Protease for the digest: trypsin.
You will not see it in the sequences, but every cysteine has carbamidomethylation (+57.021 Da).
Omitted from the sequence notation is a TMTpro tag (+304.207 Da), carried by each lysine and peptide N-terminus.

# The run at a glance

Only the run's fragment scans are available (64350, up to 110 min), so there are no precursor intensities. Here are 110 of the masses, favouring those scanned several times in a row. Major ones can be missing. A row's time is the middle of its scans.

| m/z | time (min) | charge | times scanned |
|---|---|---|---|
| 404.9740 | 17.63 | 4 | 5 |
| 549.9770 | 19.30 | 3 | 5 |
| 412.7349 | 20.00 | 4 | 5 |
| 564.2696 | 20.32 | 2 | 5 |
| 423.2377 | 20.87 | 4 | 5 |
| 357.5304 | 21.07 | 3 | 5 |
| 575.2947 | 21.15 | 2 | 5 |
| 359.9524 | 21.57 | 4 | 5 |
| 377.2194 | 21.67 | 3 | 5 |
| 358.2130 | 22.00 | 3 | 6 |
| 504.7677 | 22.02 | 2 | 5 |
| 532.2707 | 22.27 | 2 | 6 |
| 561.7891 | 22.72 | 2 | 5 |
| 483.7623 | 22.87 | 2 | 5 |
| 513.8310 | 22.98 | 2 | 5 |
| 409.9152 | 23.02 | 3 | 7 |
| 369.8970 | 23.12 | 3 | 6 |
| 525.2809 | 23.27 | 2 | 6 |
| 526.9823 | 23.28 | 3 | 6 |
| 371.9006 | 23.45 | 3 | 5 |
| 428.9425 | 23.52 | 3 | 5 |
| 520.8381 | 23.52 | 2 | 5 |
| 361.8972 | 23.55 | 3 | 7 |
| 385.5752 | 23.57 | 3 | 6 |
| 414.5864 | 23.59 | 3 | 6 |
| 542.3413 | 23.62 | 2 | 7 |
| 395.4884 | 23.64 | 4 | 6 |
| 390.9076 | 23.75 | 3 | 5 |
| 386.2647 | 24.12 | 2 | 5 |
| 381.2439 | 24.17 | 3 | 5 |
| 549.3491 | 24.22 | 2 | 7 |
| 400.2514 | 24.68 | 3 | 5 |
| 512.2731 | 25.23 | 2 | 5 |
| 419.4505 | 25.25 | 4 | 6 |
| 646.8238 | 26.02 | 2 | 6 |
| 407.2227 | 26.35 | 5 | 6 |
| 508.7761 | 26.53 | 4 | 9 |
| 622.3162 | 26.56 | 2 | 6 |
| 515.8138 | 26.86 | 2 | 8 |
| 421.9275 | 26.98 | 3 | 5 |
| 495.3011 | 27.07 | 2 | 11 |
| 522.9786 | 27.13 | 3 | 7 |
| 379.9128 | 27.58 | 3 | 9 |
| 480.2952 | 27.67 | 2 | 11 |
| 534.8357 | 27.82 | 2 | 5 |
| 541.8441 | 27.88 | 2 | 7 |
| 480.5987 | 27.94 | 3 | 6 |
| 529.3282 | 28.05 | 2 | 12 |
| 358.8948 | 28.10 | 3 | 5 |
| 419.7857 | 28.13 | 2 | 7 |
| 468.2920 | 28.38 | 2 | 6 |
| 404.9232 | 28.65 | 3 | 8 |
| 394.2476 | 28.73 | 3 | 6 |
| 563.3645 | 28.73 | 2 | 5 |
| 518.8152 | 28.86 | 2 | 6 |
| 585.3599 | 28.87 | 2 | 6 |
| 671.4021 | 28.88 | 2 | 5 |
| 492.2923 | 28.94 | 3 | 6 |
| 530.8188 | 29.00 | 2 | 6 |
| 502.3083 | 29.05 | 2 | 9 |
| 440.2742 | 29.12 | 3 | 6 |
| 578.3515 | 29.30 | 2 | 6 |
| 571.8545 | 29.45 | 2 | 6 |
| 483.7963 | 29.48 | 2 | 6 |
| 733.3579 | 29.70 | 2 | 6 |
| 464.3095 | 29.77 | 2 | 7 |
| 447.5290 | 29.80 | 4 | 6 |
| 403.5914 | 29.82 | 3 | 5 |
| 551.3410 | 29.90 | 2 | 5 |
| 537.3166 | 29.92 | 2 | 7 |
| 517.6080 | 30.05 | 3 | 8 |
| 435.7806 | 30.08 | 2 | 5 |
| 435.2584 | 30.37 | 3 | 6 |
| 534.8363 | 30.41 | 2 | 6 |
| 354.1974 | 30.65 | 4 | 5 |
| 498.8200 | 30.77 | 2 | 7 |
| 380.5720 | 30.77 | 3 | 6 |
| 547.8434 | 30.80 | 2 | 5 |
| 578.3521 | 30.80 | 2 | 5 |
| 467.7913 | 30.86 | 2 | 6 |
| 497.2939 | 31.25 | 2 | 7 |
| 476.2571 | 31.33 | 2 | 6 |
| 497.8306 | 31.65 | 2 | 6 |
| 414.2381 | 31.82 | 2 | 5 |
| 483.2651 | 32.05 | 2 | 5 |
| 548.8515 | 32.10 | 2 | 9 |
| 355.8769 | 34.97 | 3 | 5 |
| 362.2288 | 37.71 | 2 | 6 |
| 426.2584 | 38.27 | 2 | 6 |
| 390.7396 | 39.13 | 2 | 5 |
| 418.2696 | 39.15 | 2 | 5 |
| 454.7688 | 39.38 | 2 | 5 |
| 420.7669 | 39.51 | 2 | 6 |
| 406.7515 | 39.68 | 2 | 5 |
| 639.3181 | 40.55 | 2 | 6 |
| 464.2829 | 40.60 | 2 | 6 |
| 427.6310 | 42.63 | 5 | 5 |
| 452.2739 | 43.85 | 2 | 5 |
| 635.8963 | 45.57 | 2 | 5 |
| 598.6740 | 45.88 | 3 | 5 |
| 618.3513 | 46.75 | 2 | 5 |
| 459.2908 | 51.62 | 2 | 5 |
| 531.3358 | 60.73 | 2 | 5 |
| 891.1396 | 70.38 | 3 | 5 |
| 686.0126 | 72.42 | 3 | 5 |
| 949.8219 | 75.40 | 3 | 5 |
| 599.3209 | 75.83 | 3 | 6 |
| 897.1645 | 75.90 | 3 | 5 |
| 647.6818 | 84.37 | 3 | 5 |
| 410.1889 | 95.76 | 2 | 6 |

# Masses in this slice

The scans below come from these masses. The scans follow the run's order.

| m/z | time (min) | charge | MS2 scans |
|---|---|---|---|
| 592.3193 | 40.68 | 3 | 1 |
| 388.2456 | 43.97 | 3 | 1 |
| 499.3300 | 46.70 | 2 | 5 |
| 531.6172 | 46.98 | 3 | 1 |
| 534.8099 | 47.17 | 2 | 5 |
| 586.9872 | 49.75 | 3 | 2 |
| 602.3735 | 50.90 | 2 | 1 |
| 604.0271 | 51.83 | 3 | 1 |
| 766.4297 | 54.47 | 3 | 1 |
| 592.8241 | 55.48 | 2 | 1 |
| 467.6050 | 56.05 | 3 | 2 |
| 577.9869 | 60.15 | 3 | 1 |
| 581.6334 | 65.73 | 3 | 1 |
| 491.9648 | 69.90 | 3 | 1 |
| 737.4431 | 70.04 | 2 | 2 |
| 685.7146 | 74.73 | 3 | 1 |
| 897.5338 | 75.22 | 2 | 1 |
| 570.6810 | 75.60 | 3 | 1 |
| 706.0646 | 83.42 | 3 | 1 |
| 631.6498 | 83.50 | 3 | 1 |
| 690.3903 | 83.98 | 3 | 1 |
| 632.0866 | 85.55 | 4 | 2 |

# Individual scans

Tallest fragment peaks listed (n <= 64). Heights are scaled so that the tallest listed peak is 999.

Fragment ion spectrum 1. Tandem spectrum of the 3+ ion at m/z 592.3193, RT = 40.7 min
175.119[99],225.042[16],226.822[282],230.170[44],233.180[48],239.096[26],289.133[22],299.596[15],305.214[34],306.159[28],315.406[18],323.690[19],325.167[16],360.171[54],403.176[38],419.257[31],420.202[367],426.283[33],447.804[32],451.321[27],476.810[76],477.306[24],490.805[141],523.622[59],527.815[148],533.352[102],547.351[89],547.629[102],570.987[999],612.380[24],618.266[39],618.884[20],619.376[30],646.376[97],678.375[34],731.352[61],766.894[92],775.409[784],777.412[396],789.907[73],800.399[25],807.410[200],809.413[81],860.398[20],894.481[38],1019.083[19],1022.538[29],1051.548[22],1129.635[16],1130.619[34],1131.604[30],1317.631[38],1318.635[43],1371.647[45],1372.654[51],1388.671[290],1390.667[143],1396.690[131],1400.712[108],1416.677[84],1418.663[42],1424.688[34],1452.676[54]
Best hit: NKELM[Oxidation]DNMR
Probability correct: 0.90
Labelled peaks: 175.119 [y1], 289.133 [y2-NH3], 305.214 [tag ion], 306.159 [y2], 403.176 [y3-NH3], 419.257 [b1], 420.202 [y3], 426.283 [b2++], 490.805 [b3++], 547.351 [b4++], 570.987 [precursor-CH4SO+++], 618.266 [y5-CH4SO], 678.375 [b6++], 731.352 [y6-CH4SO], 860.398 [y7-CH4SO]

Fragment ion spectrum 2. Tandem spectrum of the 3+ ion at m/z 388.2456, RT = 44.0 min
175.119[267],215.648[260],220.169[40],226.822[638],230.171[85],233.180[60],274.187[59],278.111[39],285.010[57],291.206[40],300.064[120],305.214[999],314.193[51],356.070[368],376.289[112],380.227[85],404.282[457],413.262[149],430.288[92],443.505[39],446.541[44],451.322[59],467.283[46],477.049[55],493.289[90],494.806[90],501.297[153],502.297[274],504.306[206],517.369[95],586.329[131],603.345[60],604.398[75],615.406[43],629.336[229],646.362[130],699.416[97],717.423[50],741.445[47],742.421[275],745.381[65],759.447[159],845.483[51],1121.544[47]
Best hit: VLSEVRR
Probability correct: 0.95
Labelled peaks: 175.119 [y1], 215.648 [y3++], 305.214 [tag ion], 314.193 [y2-NH3], 376.289 [a1], 380.227 [y6++], 404.282 [b1], 413.262 [y3-NH3], 430.288 [y3], 494.806 [b6++], 517.369 [b2], 604.398 [b3], 629.336 [y5-NH3], 646.362 [y5], 742.421 [y6-NH3], 759.447 [y6]

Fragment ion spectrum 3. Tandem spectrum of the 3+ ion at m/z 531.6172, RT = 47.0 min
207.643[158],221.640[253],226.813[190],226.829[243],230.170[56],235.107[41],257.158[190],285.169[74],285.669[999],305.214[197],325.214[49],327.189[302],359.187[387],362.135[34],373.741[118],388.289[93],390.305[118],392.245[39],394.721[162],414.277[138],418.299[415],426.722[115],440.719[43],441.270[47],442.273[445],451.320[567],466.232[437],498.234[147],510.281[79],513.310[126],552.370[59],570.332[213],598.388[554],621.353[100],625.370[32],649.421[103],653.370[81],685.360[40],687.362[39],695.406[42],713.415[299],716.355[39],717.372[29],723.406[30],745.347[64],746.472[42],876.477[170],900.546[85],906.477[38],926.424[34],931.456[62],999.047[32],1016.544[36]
Best hit: HAGM[Oxidation]YDFK
Probability correct: 0.99
Labelled peaks: 221.640 [b1++], 257.158 [b2++], 285.669 [b3++], 305.214 [tag ion], 359.187 [b4++], 414.277 [a1], 440.719 [b5++], 442.273 [b1], 451.320 [y1], 498.234 [b6++], 510.281 [precursor-CH4SO+++], 513.310 [b2], 570.332 [b3], 598.388 [y2], 653.370 [b4-CH4SO], 695.406 [y3-H2O], 713.415 [y3], 717.372 [b4], 876.477 [y4], 931.456 [b6-CH4SO]

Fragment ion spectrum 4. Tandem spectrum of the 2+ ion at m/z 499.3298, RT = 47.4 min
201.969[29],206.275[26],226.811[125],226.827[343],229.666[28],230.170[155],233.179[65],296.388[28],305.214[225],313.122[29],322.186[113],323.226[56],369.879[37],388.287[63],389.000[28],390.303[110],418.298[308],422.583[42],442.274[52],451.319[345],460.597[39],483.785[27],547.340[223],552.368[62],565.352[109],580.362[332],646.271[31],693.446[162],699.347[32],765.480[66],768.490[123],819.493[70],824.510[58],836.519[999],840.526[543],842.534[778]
Best hit: no reliable match

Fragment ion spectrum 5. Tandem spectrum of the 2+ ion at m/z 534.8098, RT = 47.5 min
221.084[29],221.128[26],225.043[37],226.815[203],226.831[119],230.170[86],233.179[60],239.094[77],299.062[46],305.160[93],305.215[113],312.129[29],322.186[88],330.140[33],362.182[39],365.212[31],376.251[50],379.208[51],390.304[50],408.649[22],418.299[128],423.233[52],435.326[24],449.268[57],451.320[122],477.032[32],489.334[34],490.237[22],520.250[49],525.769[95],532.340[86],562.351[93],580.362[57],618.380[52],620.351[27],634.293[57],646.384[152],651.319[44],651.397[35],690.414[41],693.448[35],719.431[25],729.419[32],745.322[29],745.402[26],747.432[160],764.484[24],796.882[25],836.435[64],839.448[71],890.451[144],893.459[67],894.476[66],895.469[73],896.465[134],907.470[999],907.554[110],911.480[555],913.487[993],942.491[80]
Best hit: GSLQGFR
Probability correct: 0.90
Labelled peaks: 305.160 [y2-NH3], 305.215 [tag ion], 322.186 [y2], 362.182 [y3-NH3], 379.208 [y3], 449.268 [b2], 490.237 [y4-NH3], 562.351 [b3], 620.351 [y5], 690.414 [b4], 729.419 [b5-H2O], 747.432 [b5]

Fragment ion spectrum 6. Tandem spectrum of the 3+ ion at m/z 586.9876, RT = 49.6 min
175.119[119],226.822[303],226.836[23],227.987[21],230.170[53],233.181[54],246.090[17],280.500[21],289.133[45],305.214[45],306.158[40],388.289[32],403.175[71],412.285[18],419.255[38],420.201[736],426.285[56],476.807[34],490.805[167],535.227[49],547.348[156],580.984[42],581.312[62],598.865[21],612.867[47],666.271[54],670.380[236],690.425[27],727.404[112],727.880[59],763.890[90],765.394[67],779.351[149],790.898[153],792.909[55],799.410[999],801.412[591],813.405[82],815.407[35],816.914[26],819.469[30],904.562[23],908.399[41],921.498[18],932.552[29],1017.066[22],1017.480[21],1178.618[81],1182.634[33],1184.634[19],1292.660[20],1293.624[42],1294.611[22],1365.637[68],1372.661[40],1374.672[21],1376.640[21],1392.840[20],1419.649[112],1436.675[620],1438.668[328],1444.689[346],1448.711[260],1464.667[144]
Against scan 1, this peptide measures about 16.00 Da lighter. Recurring here: scan 1's b1, b2++, b3++, b4++, y1, y2 and y3. Shifted by that mass, divided by the ion's charge: scan 1's b6++ to 670.380.
Best hit: NKELMDNMR
Probability correct: 0.99
Labelled peaks: 175.119 [y1], 289.133 [y2-NH3], 305.214 [tag ion], 306.158 [y2], 403.175 [y3-NH3], 419.255 [b1], 420.201 [y3], 426.285 [b2++], 490.805 [b3++], 535.227 [y4], 547.348 [b4++], 580.984 [precursor-H2O+++], 581.312 [precursor-NH3+++], 612.867 [b5++], 666.271 [y5], 670.380 [b6++], 727.404 [b7++], 779.351 [y6], 792.909 [b8++], 908.399 [y7]

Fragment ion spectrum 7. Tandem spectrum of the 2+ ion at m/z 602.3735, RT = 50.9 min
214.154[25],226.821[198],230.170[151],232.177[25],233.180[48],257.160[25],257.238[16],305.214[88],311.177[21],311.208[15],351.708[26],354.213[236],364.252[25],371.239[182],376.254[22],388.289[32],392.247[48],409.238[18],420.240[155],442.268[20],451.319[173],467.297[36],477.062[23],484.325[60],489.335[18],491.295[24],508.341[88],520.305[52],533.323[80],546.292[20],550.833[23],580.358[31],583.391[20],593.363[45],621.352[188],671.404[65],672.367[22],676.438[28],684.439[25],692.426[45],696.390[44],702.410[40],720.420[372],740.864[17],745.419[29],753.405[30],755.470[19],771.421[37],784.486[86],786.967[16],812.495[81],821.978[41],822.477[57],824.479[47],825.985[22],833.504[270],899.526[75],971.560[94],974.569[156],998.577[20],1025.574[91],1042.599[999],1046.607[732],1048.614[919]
Best hit: SGATVIPVR
Probability correct: 0.99
Labelled peaks: 257.160 [y2-NH3], 305.214 [tag ion], 354.213 [y3-NH3], 364.252 [a1], 371.239 [y3], 392.247 [b1], 467.297 [y4-NH3], 484.325 [y4], 520.305 [b3], 583.391 [y5], 593.363 [precursor-H2O++], 621.352 [b4], 684.439 [y6], 692.426 [a5], 702.410 [b5-H2O], 720.420 [b5], 755.470 [y7], 812.495 [y8], 833.504 [b6]

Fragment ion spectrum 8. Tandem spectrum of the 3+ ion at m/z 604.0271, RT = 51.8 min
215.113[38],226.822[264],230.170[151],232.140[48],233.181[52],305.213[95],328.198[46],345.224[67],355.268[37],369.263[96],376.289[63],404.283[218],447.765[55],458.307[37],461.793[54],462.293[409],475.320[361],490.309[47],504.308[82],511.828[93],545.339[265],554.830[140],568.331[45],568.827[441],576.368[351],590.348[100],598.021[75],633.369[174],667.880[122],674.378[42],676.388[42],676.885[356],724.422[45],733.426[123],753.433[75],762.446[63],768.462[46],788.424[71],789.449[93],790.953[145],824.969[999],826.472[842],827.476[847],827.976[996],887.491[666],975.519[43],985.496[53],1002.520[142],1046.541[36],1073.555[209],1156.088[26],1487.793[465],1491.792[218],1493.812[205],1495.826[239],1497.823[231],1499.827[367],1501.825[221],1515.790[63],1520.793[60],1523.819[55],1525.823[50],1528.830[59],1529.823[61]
Best hit: KADVNESLIGR
Probability correct: 0.99
Labelled peaks: 215.113 [y2-NH3], 232.140 [y2], 305.213 [tag ion], 328.198 [y3-NH3], 345.224 [y3], 369.263 [b1++], 458.307 [y4], 462.293 [b3++], 511.828 [b4++], 545.339 [y5], 598.021 [precursor-H2O+++], 633.369 [b6++], 667.880 [b7-H2O++], 674.378 [y6], 676.885 [b7++], 724.422 [b8-H2O++], 733.426 [b8++], 788.424 [y7], 887.491 [y8], 985.496 [y9-NH3], 1002.520 [y9], 1073.555 [y10]

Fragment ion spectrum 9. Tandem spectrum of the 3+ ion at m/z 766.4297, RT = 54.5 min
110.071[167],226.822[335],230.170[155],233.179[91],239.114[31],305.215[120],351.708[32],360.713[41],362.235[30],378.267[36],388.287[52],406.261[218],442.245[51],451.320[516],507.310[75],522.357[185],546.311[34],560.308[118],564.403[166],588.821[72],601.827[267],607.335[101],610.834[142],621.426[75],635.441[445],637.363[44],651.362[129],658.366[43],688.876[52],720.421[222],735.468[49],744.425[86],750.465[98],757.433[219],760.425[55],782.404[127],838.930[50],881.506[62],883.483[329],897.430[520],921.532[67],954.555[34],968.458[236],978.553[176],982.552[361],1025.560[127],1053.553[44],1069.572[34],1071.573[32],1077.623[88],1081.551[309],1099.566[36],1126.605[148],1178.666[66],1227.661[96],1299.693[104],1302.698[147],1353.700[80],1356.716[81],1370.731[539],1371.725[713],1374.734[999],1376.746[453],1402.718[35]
Best hit: TNSIYVHTVGGENVAK
Probability correct: 0.99
Labelled peaks: 110.071 [imm H], 305.215 [tag ion], 378.267 [a1], 406.261 [b1], 451.320 [y1], 522.357 [y2], 560.308 [b7++], 601.827 [b8-H2O++], 607.335 [b3], 610.834 [b8++], 621.426 [y3], 651.362 [b9-H2O++], 658.366 [y10++], 688.876 [b10++], 720.421 [b4], 735.468 [y4], 760.425 [precursor-H2O+++], 838.930 [b13++], 883.483 [b5], 921.532 [y6], 954.555 [a6], 978.553 [y7], 982.552 [b6], 1077.623 [y8], 1178.666 [y9], 1302.698 [b9-NH3], 1376.746 [b10]

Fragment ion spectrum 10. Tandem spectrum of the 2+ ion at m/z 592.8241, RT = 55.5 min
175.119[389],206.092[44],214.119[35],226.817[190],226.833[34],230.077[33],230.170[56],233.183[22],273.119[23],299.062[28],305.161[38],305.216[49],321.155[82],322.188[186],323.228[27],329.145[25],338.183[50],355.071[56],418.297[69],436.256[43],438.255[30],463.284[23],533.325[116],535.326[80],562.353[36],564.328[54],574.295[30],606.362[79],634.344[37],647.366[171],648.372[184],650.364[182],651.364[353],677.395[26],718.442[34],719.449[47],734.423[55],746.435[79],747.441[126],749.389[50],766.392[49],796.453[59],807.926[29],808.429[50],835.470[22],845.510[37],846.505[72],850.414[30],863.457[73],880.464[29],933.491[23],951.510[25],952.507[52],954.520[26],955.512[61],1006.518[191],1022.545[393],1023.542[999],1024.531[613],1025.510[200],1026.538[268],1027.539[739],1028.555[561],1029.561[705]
Best hit: MVAAGEFR
Probability correct: 0.90
Labelled peaks: 175.119 [y1], 305.161 [y2-NH3], 305.216 [tag ion], 322.188 [y2], 436.256 [b1], 535.326 [b2], 606.362 [b3], 677.395 [b4], 734.423 [b5], 749.389 [y7], 835.470 [a6], 863.457 [b6]
Further peaks fit a co-eluting peptide: LDNVVYR/2 at m/z 591.84, with 338.183 [y2], 533.325 [b2], 647.366 [b3], 650.364 [y5], 746.435 [b4], 845.510 [b5]

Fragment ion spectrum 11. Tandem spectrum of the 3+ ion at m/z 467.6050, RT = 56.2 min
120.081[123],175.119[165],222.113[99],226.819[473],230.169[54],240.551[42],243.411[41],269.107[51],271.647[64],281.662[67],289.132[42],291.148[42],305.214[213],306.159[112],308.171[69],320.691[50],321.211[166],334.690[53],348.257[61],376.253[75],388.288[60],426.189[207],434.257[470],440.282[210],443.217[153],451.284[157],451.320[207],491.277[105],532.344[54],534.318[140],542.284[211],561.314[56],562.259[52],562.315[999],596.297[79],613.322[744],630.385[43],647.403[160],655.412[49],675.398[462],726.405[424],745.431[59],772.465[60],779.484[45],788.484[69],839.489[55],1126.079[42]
Best hit: EQILAVHMR
Probability correct: 0.99
Labelled peaks: 175.119 [y1], 222.113 [y3++], 269.107 [internal HM], 271.647 [y4++], 289.132 [y2-NH3], 305.214 [tag ion], 306.159 [y2], 308.171 [internal AVH], 426.189 [y3-NH3], 434.257 [b1], 443.217 [y3], 534.318 [a2], 542.284 [y4], 562.315 [b2], 596.297 [y5-NH3], 613.322 [y5], 647.403 [a3], 675.398 [b3], 726.405 [y6], 788.484 [b4], 839.489 [y7]

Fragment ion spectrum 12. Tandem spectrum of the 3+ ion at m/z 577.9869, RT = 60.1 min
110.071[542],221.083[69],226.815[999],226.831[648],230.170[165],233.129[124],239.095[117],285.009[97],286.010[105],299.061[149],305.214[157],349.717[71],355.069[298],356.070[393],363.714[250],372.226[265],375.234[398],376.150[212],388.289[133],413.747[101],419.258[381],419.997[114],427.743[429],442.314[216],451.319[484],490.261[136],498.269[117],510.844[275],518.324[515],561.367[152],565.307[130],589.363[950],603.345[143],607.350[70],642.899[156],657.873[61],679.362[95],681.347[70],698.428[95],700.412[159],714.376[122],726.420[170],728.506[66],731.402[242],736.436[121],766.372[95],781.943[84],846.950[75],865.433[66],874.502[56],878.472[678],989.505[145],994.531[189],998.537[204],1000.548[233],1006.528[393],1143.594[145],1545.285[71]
Best hit: NVAHQFQLDSLR
Probability correct: 0.99
Labelled peaks: 110.071 [imm H], 305.214 [tag ion], 363.714 [b4++], 375.234 [y3], 419.258 [b1], 427.743 [b5++], 490.261 [y4], 518.324 [b2], 561.367 [a3], 565.307 [b7++], 589.363 [b3], 603.345 [y5], 679.362 [b9++], 698.428 [a4], 714.376 [y6-NH3], 726.420 [b4], 731.402 [y6], 878.472 [y7], 989.505 [y8-NH3], 1006.528 [y8], 1143.594 [y9]

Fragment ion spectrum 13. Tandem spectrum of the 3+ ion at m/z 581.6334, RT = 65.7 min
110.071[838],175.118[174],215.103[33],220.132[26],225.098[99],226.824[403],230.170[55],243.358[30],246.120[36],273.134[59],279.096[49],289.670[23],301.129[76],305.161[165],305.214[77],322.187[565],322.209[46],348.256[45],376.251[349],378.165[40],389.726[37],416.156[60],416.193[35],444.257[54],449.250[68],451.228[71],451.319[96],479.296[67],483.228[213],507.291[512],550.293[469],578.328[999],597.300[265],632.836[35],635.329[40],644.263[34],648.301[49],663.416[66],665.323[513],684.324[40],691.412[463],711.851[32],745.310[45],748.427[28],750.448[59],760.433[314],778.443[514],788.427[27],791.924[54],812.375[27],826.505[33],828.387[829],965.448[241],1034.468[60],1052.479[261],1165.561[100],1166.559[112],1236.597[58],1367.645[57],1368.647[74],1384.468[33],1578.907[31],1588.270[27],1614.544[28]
Best hit: AMALSHYDVEFR
Probability correct: 0.99
Labelled peaks: 110.071 [imm H], 175.118 [y1], 215.103 [internal DV], 225.098 [internal SH], 273.134 [internal HY-CO], 279.096 [internal YD], 301.129 [internal HY], 305.161 [y2-NH3], 305.214 [tag ion], 322.187 [y2], 348.256 [a1], 376.251 [b1], 378.165 [internal YDV], 416.156 [internal HYD], 449.250 [b6-H2O++], 451.228 [y3], 479.296 [a2], 483.228 [y7++], 507.291 [b2], 550.293 [y4], 578.328 [b3], 597.300 [b8++], 648.301 [y5-NH3], 663.416 [a4], 665.323 [y5], 684.324 [y11++], 691.412 [b4], 750.448 [a5], 760.433 [b5-H2O], 778.443 [b5], 828.387 [y6], 965.448 [y7], 1034.468 [y8-H2O], 1052.479 [y8], 1165.561 [y9], 1166.559 [y9 isotope], 1236.597 [y10], 1367.645 [y11], 1368.647 [y11 isotope]

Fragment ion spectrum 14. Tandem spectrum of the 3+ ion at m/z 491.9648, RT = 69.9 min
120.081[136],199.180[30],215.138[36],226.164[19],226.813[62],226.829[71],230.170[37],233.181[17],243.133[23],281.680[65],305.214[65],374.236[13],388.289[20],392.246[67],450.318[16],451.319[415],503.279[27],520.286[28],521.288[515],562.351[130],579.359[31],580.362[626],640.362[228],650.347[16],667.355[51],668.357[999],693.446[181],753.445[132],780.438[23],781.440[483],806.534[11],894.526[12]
Best hit: SEFLIEK
Probability correct: 0.99
Labelled peaks: 120.081 [imm F], 215.138 [internal IE-CO], 226.164 [y1++], 243.133 [internal IE], 281.680 [y2-H2O++], 305.214 [tag ion], 392.246 [b1], 451.319 [y1], 503.279 [b2-H2O], 521.288 [b2], 562.351 [y2-H2O], 580.362 [y2], 640.362 [a3], 650.347 [b3-H2O], 668.357 [b3], 693.446 [y3], 753.445 [a4], 781.440 [b4], 806.534 [y4], 894.526 [b5]

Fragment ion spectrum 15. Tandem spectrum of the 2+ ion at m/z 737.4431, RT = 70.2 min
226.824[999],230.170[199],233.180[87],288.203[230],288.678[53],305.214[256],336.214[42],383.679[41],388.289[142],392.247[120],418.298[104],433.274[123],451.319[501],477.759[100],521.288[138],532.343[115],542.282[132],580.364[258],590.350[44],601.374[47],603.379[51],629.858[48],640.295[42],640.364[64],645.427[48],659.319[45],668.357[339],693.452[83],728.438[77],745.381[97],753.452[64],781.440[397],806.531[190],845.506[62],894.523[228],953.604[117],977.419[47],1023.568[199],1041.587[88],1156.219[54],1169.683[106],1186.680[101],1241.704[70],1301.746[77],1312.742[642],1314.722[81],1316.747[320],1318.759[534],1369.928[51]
Same neutral mass as scan 14, in a different charge state and at about the same time. Recurring here: scan 14's b2, b3, b4, b5, y1, y2, y3 and y4.
Best hit: SEFLIEK
Probability correct: 0.99
Labelled peaks: 305.214 [tag ion], 392.247 [b1], 451.319 [y1], 521.288 [b2], 580.364 [y2], 640.364 [a3], 668.357 [b3], 693.452 [y3], 728.438 [precursor-H2O++], 781.440 [b4], 806.531 [y4], 894.523 [b5], 953.604 [y5], 1023.568 [b6]

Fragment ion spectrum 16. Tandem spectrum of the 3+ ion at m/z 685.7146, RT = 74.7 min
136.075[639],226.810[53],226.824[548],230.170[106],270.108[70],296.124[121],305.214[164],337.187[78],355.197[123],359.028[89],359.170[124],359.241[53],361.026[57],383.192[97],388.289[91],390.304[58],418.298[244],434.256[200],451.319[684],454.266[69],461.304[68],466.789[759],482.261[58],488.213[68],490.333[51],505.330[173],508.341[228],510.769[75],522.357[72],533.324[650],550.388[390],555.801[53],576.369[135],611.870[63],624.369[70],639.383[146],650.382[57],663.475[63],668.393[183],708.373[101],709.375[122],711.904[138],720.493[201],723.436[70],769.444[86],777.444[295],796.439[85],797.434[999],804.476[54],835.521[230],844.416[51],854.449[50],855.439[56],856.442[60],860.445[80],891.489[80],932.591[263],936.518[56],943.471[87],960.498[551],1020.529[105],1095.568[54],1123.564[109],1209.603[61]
Best hit: ISYEYYPDGLVK
Probability correct: 0.99
Labelled peaks: 136.075 [imm Y], 270.108 [internal PDG], 305.214 [tag ion], 383.192 [internal PDGL], 390.304 [a1], 418.298 [b1], 451.319 [y1], 466.789 [y6++], 482.261 [internal PDGLV], 505.330 [b2], 550.388 [y2], 650.382 [b3-H2O], 663.475 [y3], 668.393 [b3], 720.493 [y4], 769.444 [a4], 797.434 [b4], 835.521 [y5], 960.498 [b5], 1095.568 [a6], 1123.564 [b6]

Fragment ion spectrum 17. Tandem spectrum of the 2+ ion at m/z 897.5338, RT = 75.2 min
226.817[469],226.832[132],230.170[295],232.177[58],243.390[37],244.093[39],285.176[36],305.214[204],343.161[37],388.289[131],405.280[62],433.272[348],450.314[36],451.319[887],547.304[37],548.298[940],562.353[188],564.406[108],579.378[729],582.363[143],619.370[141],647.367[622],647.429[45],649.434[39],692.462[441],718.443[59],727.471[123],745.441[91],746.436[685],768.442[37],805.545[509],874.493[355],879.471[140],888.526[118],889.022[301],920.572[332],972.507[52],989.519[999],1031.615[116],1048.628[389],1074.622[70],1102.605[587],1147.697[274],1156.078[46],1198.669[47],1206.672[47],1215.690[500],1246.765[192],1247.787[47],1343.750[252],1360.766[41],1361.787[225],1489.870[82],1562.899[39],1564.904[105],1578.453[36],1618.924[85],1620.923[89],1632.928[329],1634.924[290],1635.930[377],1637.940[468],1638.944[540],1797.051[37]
Best hit: QDVVQDLIQK
Probability correct: 0.99
Labelled peaks: 244.093 [internal QD], 305.214 [tag ion], 343.161 [internal VQD], 405.280 [a1], 433.272 [b1], 451.319 [y1], 548.298 [b2], 562.353 [y2-NH3], 579.378 [y2], 619.370 [a3], 647.367 [b3], 692.462 [y3], 718.443 [a4], 746.436 [b4], 805.545 [y4], 874.493 [b5], 888.526 [precursor-H2O++], 889.022 [precursor-NH3++], 920.572 [y5], 989.519 [b6], 1048.628 [y6], 1102.605 [b7], 1147.697 [y7], 1198.669 [b8-NH3], 1215.690 [b8], 1246.765 [y8], 1343.750 [b9], 1361.787 [y9]

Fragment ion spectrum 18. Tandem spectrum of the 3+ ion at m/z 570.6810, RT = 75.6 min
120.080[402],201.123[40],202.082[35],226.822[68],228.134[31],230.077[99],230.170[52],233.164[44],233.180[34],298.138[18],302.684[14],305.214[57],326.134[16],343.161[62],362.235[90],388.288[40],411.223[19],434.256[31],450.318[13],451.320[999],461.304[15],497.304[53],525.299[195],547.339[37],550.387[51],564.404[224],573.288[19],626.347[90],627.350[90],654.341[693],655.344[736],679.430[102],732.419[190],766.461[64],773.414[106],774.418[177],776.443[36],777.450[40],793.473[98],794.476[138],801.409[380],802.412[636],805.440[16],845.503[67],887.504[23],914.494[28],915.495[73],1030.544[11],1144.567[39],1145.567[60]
Best hit: ELGQLVTDVK
Probability correct: 0.99
Labelled peaks: 305.214 [tag ion], 434.256 [b1], 451.320 [y1], 547.339 [b2], 550.387 [y2], 732.419 [b4], 766.461 [y4], 845.503 [b5]
Further peaks fit a co-eluting peptide: GYEFINDIK/3 at m/z 569.66, with 525.299 [b2], 564.404 [y2], 654.341 [b3], 679.430 [y3], 793.473 [y4], 801.409 [b4], 914.494 [b5]

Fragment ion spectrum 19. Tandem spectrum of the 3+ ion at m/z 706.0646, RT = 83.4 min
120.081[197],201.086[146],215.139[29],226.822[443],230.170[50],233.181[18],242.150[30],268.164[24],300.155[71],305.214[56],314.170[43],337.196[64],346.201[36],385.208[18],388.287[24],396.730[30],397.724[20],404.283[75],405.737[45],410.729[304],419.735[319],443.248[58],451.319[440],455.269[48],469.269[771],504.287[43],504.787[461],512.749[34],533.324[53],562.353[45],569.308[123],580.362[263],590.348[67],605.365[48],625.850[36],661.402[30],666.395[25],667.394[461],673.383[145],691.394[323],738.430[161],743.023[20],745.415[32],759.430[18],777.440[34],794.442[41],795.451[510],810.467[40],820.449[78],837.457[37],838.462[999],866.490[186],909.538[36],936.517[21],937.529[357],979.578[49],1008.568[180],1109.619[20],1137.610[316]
Best hit: VEGTFVAELAGASEK
Probability correct: 0.99
Labelled peaks: 120.081 [imm F], 201.086 [internal AE], 242.150 [internal LAG], 300.155 [internal VAE], 305.214 [tag ion], 314.170 [internal AEL], 385.208 [internal AELA], 404.283 [b1], 451.319 [y1], 533.324 [b2], 562.353 [a3], 580.362 [y2], 590.348 [b3], 667.394 [y3], 673.383 [b4-H2O], 691.394 [b4], 738.430 [y4], 777.440 [y5-H2O], 795.451 [y5], 810.467 [a5], 820.449 [b5-H2O], 838.462 [b5], 866.490 [y6], 909.538 [a6], 937.529 [b6], 979.578 [y7], 1008.568 [b7], 1109.619 [a8], 1137.610 [b8]

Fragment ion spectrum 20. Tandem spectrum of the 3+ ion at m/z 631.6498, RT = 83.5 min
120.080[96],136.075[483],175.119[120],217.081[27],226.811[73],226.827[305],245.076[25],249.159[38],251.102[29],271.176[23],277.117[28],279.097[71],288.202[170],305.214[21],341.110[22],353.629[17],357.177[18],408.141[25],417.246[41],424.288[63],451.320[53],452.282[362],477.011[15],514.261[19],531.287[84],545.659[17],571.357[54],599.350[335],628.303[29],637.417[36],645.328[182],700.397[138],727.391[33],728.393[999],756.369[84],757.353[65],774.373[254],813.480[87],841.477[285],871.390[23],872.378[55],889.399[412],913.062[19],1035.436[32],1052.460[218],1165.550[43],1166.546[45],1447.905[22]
Best hit: FFELYDENNELR
Probability correct: 0.99
Labelled peaks: 120.080 [imm F], 136.075 [imm Y], 175.119 [y1], 217.081 [internal DE-CO], 245.076 [internal DE], 251.102 [internal YD-CO], 271.176 [y2-NH3], 277.117 [internal FE], 279.097 [internal YD], 288.202 [y2], 305.214 [tag ion], 357.177 [internal NEL], 408.141 [internal YDE], 417.246 [y3], 424.288 [a1], 452.282 [b1], 514.261 [y4-NH3], 531.287 [y4], 571.357 [a2], 599.350 [b2], 628.303 [y5-NH3], 645.328 [y5], 700.397 [a3], 728.393 [b3], 756.369 [y6-H2O], 757.353 [y6-NH3], 774.373 [y6], 813.480 [a4], 841.477 [b4], 871.390 [y7-H2O], 872.378 [y7-NH3], 889.399 [y7], 1035.436 [y8-NH3], 1052.460 [y8], 1165.550 [y9], 1166.546 [y9 isotope]

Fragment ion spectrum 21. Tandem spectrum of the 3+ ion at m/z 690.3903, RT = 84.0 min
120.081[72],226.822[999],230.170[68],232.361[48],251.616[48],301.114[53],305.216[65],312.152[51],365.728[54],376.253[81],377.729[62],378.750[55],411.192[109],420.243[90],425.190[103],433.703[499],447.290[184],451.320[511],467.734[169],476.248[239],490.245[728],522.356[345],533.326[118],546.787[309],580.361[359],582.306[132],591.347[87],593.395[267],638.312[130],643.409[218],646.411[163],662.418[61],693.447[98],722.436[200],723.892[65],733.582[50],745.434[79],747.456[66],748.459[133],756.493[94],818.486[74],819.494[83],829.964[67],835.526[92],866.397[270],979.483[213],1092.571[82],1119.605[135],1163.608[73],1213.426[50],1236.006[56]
Best hit: EGM[Oxidation]NNIIAAIEAAK
Probability correct: 0.99
Labelled peaks: 305.216 [tag ion], 451.320 [y1], 522.356 [y2], 593.395 [y3], 638.312 [b3], 722.436 [y4], 818.486 [y5-NH3], 835.526 [y5], 866.397 [b5], 979.483 [b6], 1092.571 [b7], 1163.608 [b8]

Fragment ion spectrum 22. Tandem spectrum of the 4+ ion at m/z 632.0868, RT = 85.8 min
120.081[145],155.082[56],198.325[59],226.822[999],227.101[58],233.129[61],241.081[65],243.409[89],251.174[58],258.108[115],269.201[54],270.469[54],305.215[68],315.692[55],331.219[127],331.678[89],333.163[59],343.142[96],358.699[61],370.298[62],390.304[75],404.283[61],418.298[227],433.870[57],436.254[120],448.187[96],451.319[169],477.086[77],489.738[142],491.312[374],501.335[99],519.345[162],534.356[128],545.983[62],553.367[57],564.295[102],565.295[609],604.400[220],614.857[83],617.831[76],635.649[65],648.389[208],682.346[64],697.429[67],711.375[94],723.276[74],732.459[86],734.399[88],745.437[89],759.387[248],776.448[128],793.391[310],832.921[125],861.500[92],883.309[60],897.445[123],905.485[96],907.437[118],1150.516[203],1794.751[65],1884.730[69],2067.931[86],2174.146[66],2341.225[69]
Best hit: SVIQEFGPEFLTADGALDRR
Probability correct: 0.90
Labelled peaks: 120.081 [imm F], 305.215 [tag ion], 315.692 [y5++], 331.219 [y2], 491.312 [b2], 604.400 [b3], 617.831 [y11++], 682.346 [y12++], 732.459 [b4], 759.387 [y14++], 832.921 [y15++], 861.500 [b5], 897.445 [y16++]
Further peaks fit a co-eluting peptide: ITEQEAQEMVDHLVM[Oxidation]K/4 at m/z 632.09, with 451.319 [y1], 519.345 [b2], 648.389 [b3], 697.429 [y3], 776.448 [b4], 905.485 [b5]

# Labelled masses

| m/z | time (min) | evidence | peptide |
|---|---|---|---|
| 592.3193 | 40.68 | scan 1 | NKELM[Oxidation]DNMR |
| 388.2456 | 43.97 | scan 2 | VLSEVRR |
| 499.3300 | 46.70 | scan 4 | not assigned |
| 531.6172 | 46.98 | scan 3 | HAGM[Oxidation]YDFK |
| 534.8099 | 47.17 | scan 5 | GSLQGFR |
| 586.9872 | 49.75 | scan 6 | NKELMDNMR |
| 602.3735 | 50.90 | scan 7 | SGATVIPVR |
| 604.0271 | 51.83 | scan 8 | KADVNESLIGR |
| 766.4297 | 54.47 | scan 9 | TNSIYVHTVGGENVAK |
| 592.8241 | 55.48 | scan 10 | MVAAGEFR |
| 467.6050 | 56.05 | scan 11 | EQILAVHMR |
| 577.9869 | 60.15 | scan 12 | NVAHQFQLDSLR |
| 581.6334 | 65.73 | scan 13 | AMALSHYDVEFR |
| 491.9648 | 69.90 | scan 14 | SEFLIEK |
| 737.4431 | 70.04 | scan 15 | SEFLIEK |
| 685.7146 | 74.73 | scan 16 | ISYEYYPDGLVK |
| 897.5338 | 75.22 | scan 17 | QDVVQDLIQK |
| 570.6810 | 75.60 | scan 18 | ELGQLVTDVK |
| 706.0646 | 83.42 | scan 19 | VEGTFVAELAGASEK |
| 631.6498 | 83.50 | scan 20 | FFELYDENNELR |
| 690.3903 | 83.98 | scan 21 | EGM[Oxidation]NNIIAAIEAAK |
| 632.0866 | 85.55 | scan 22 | SVIQEFGPEFLTADGALDRR |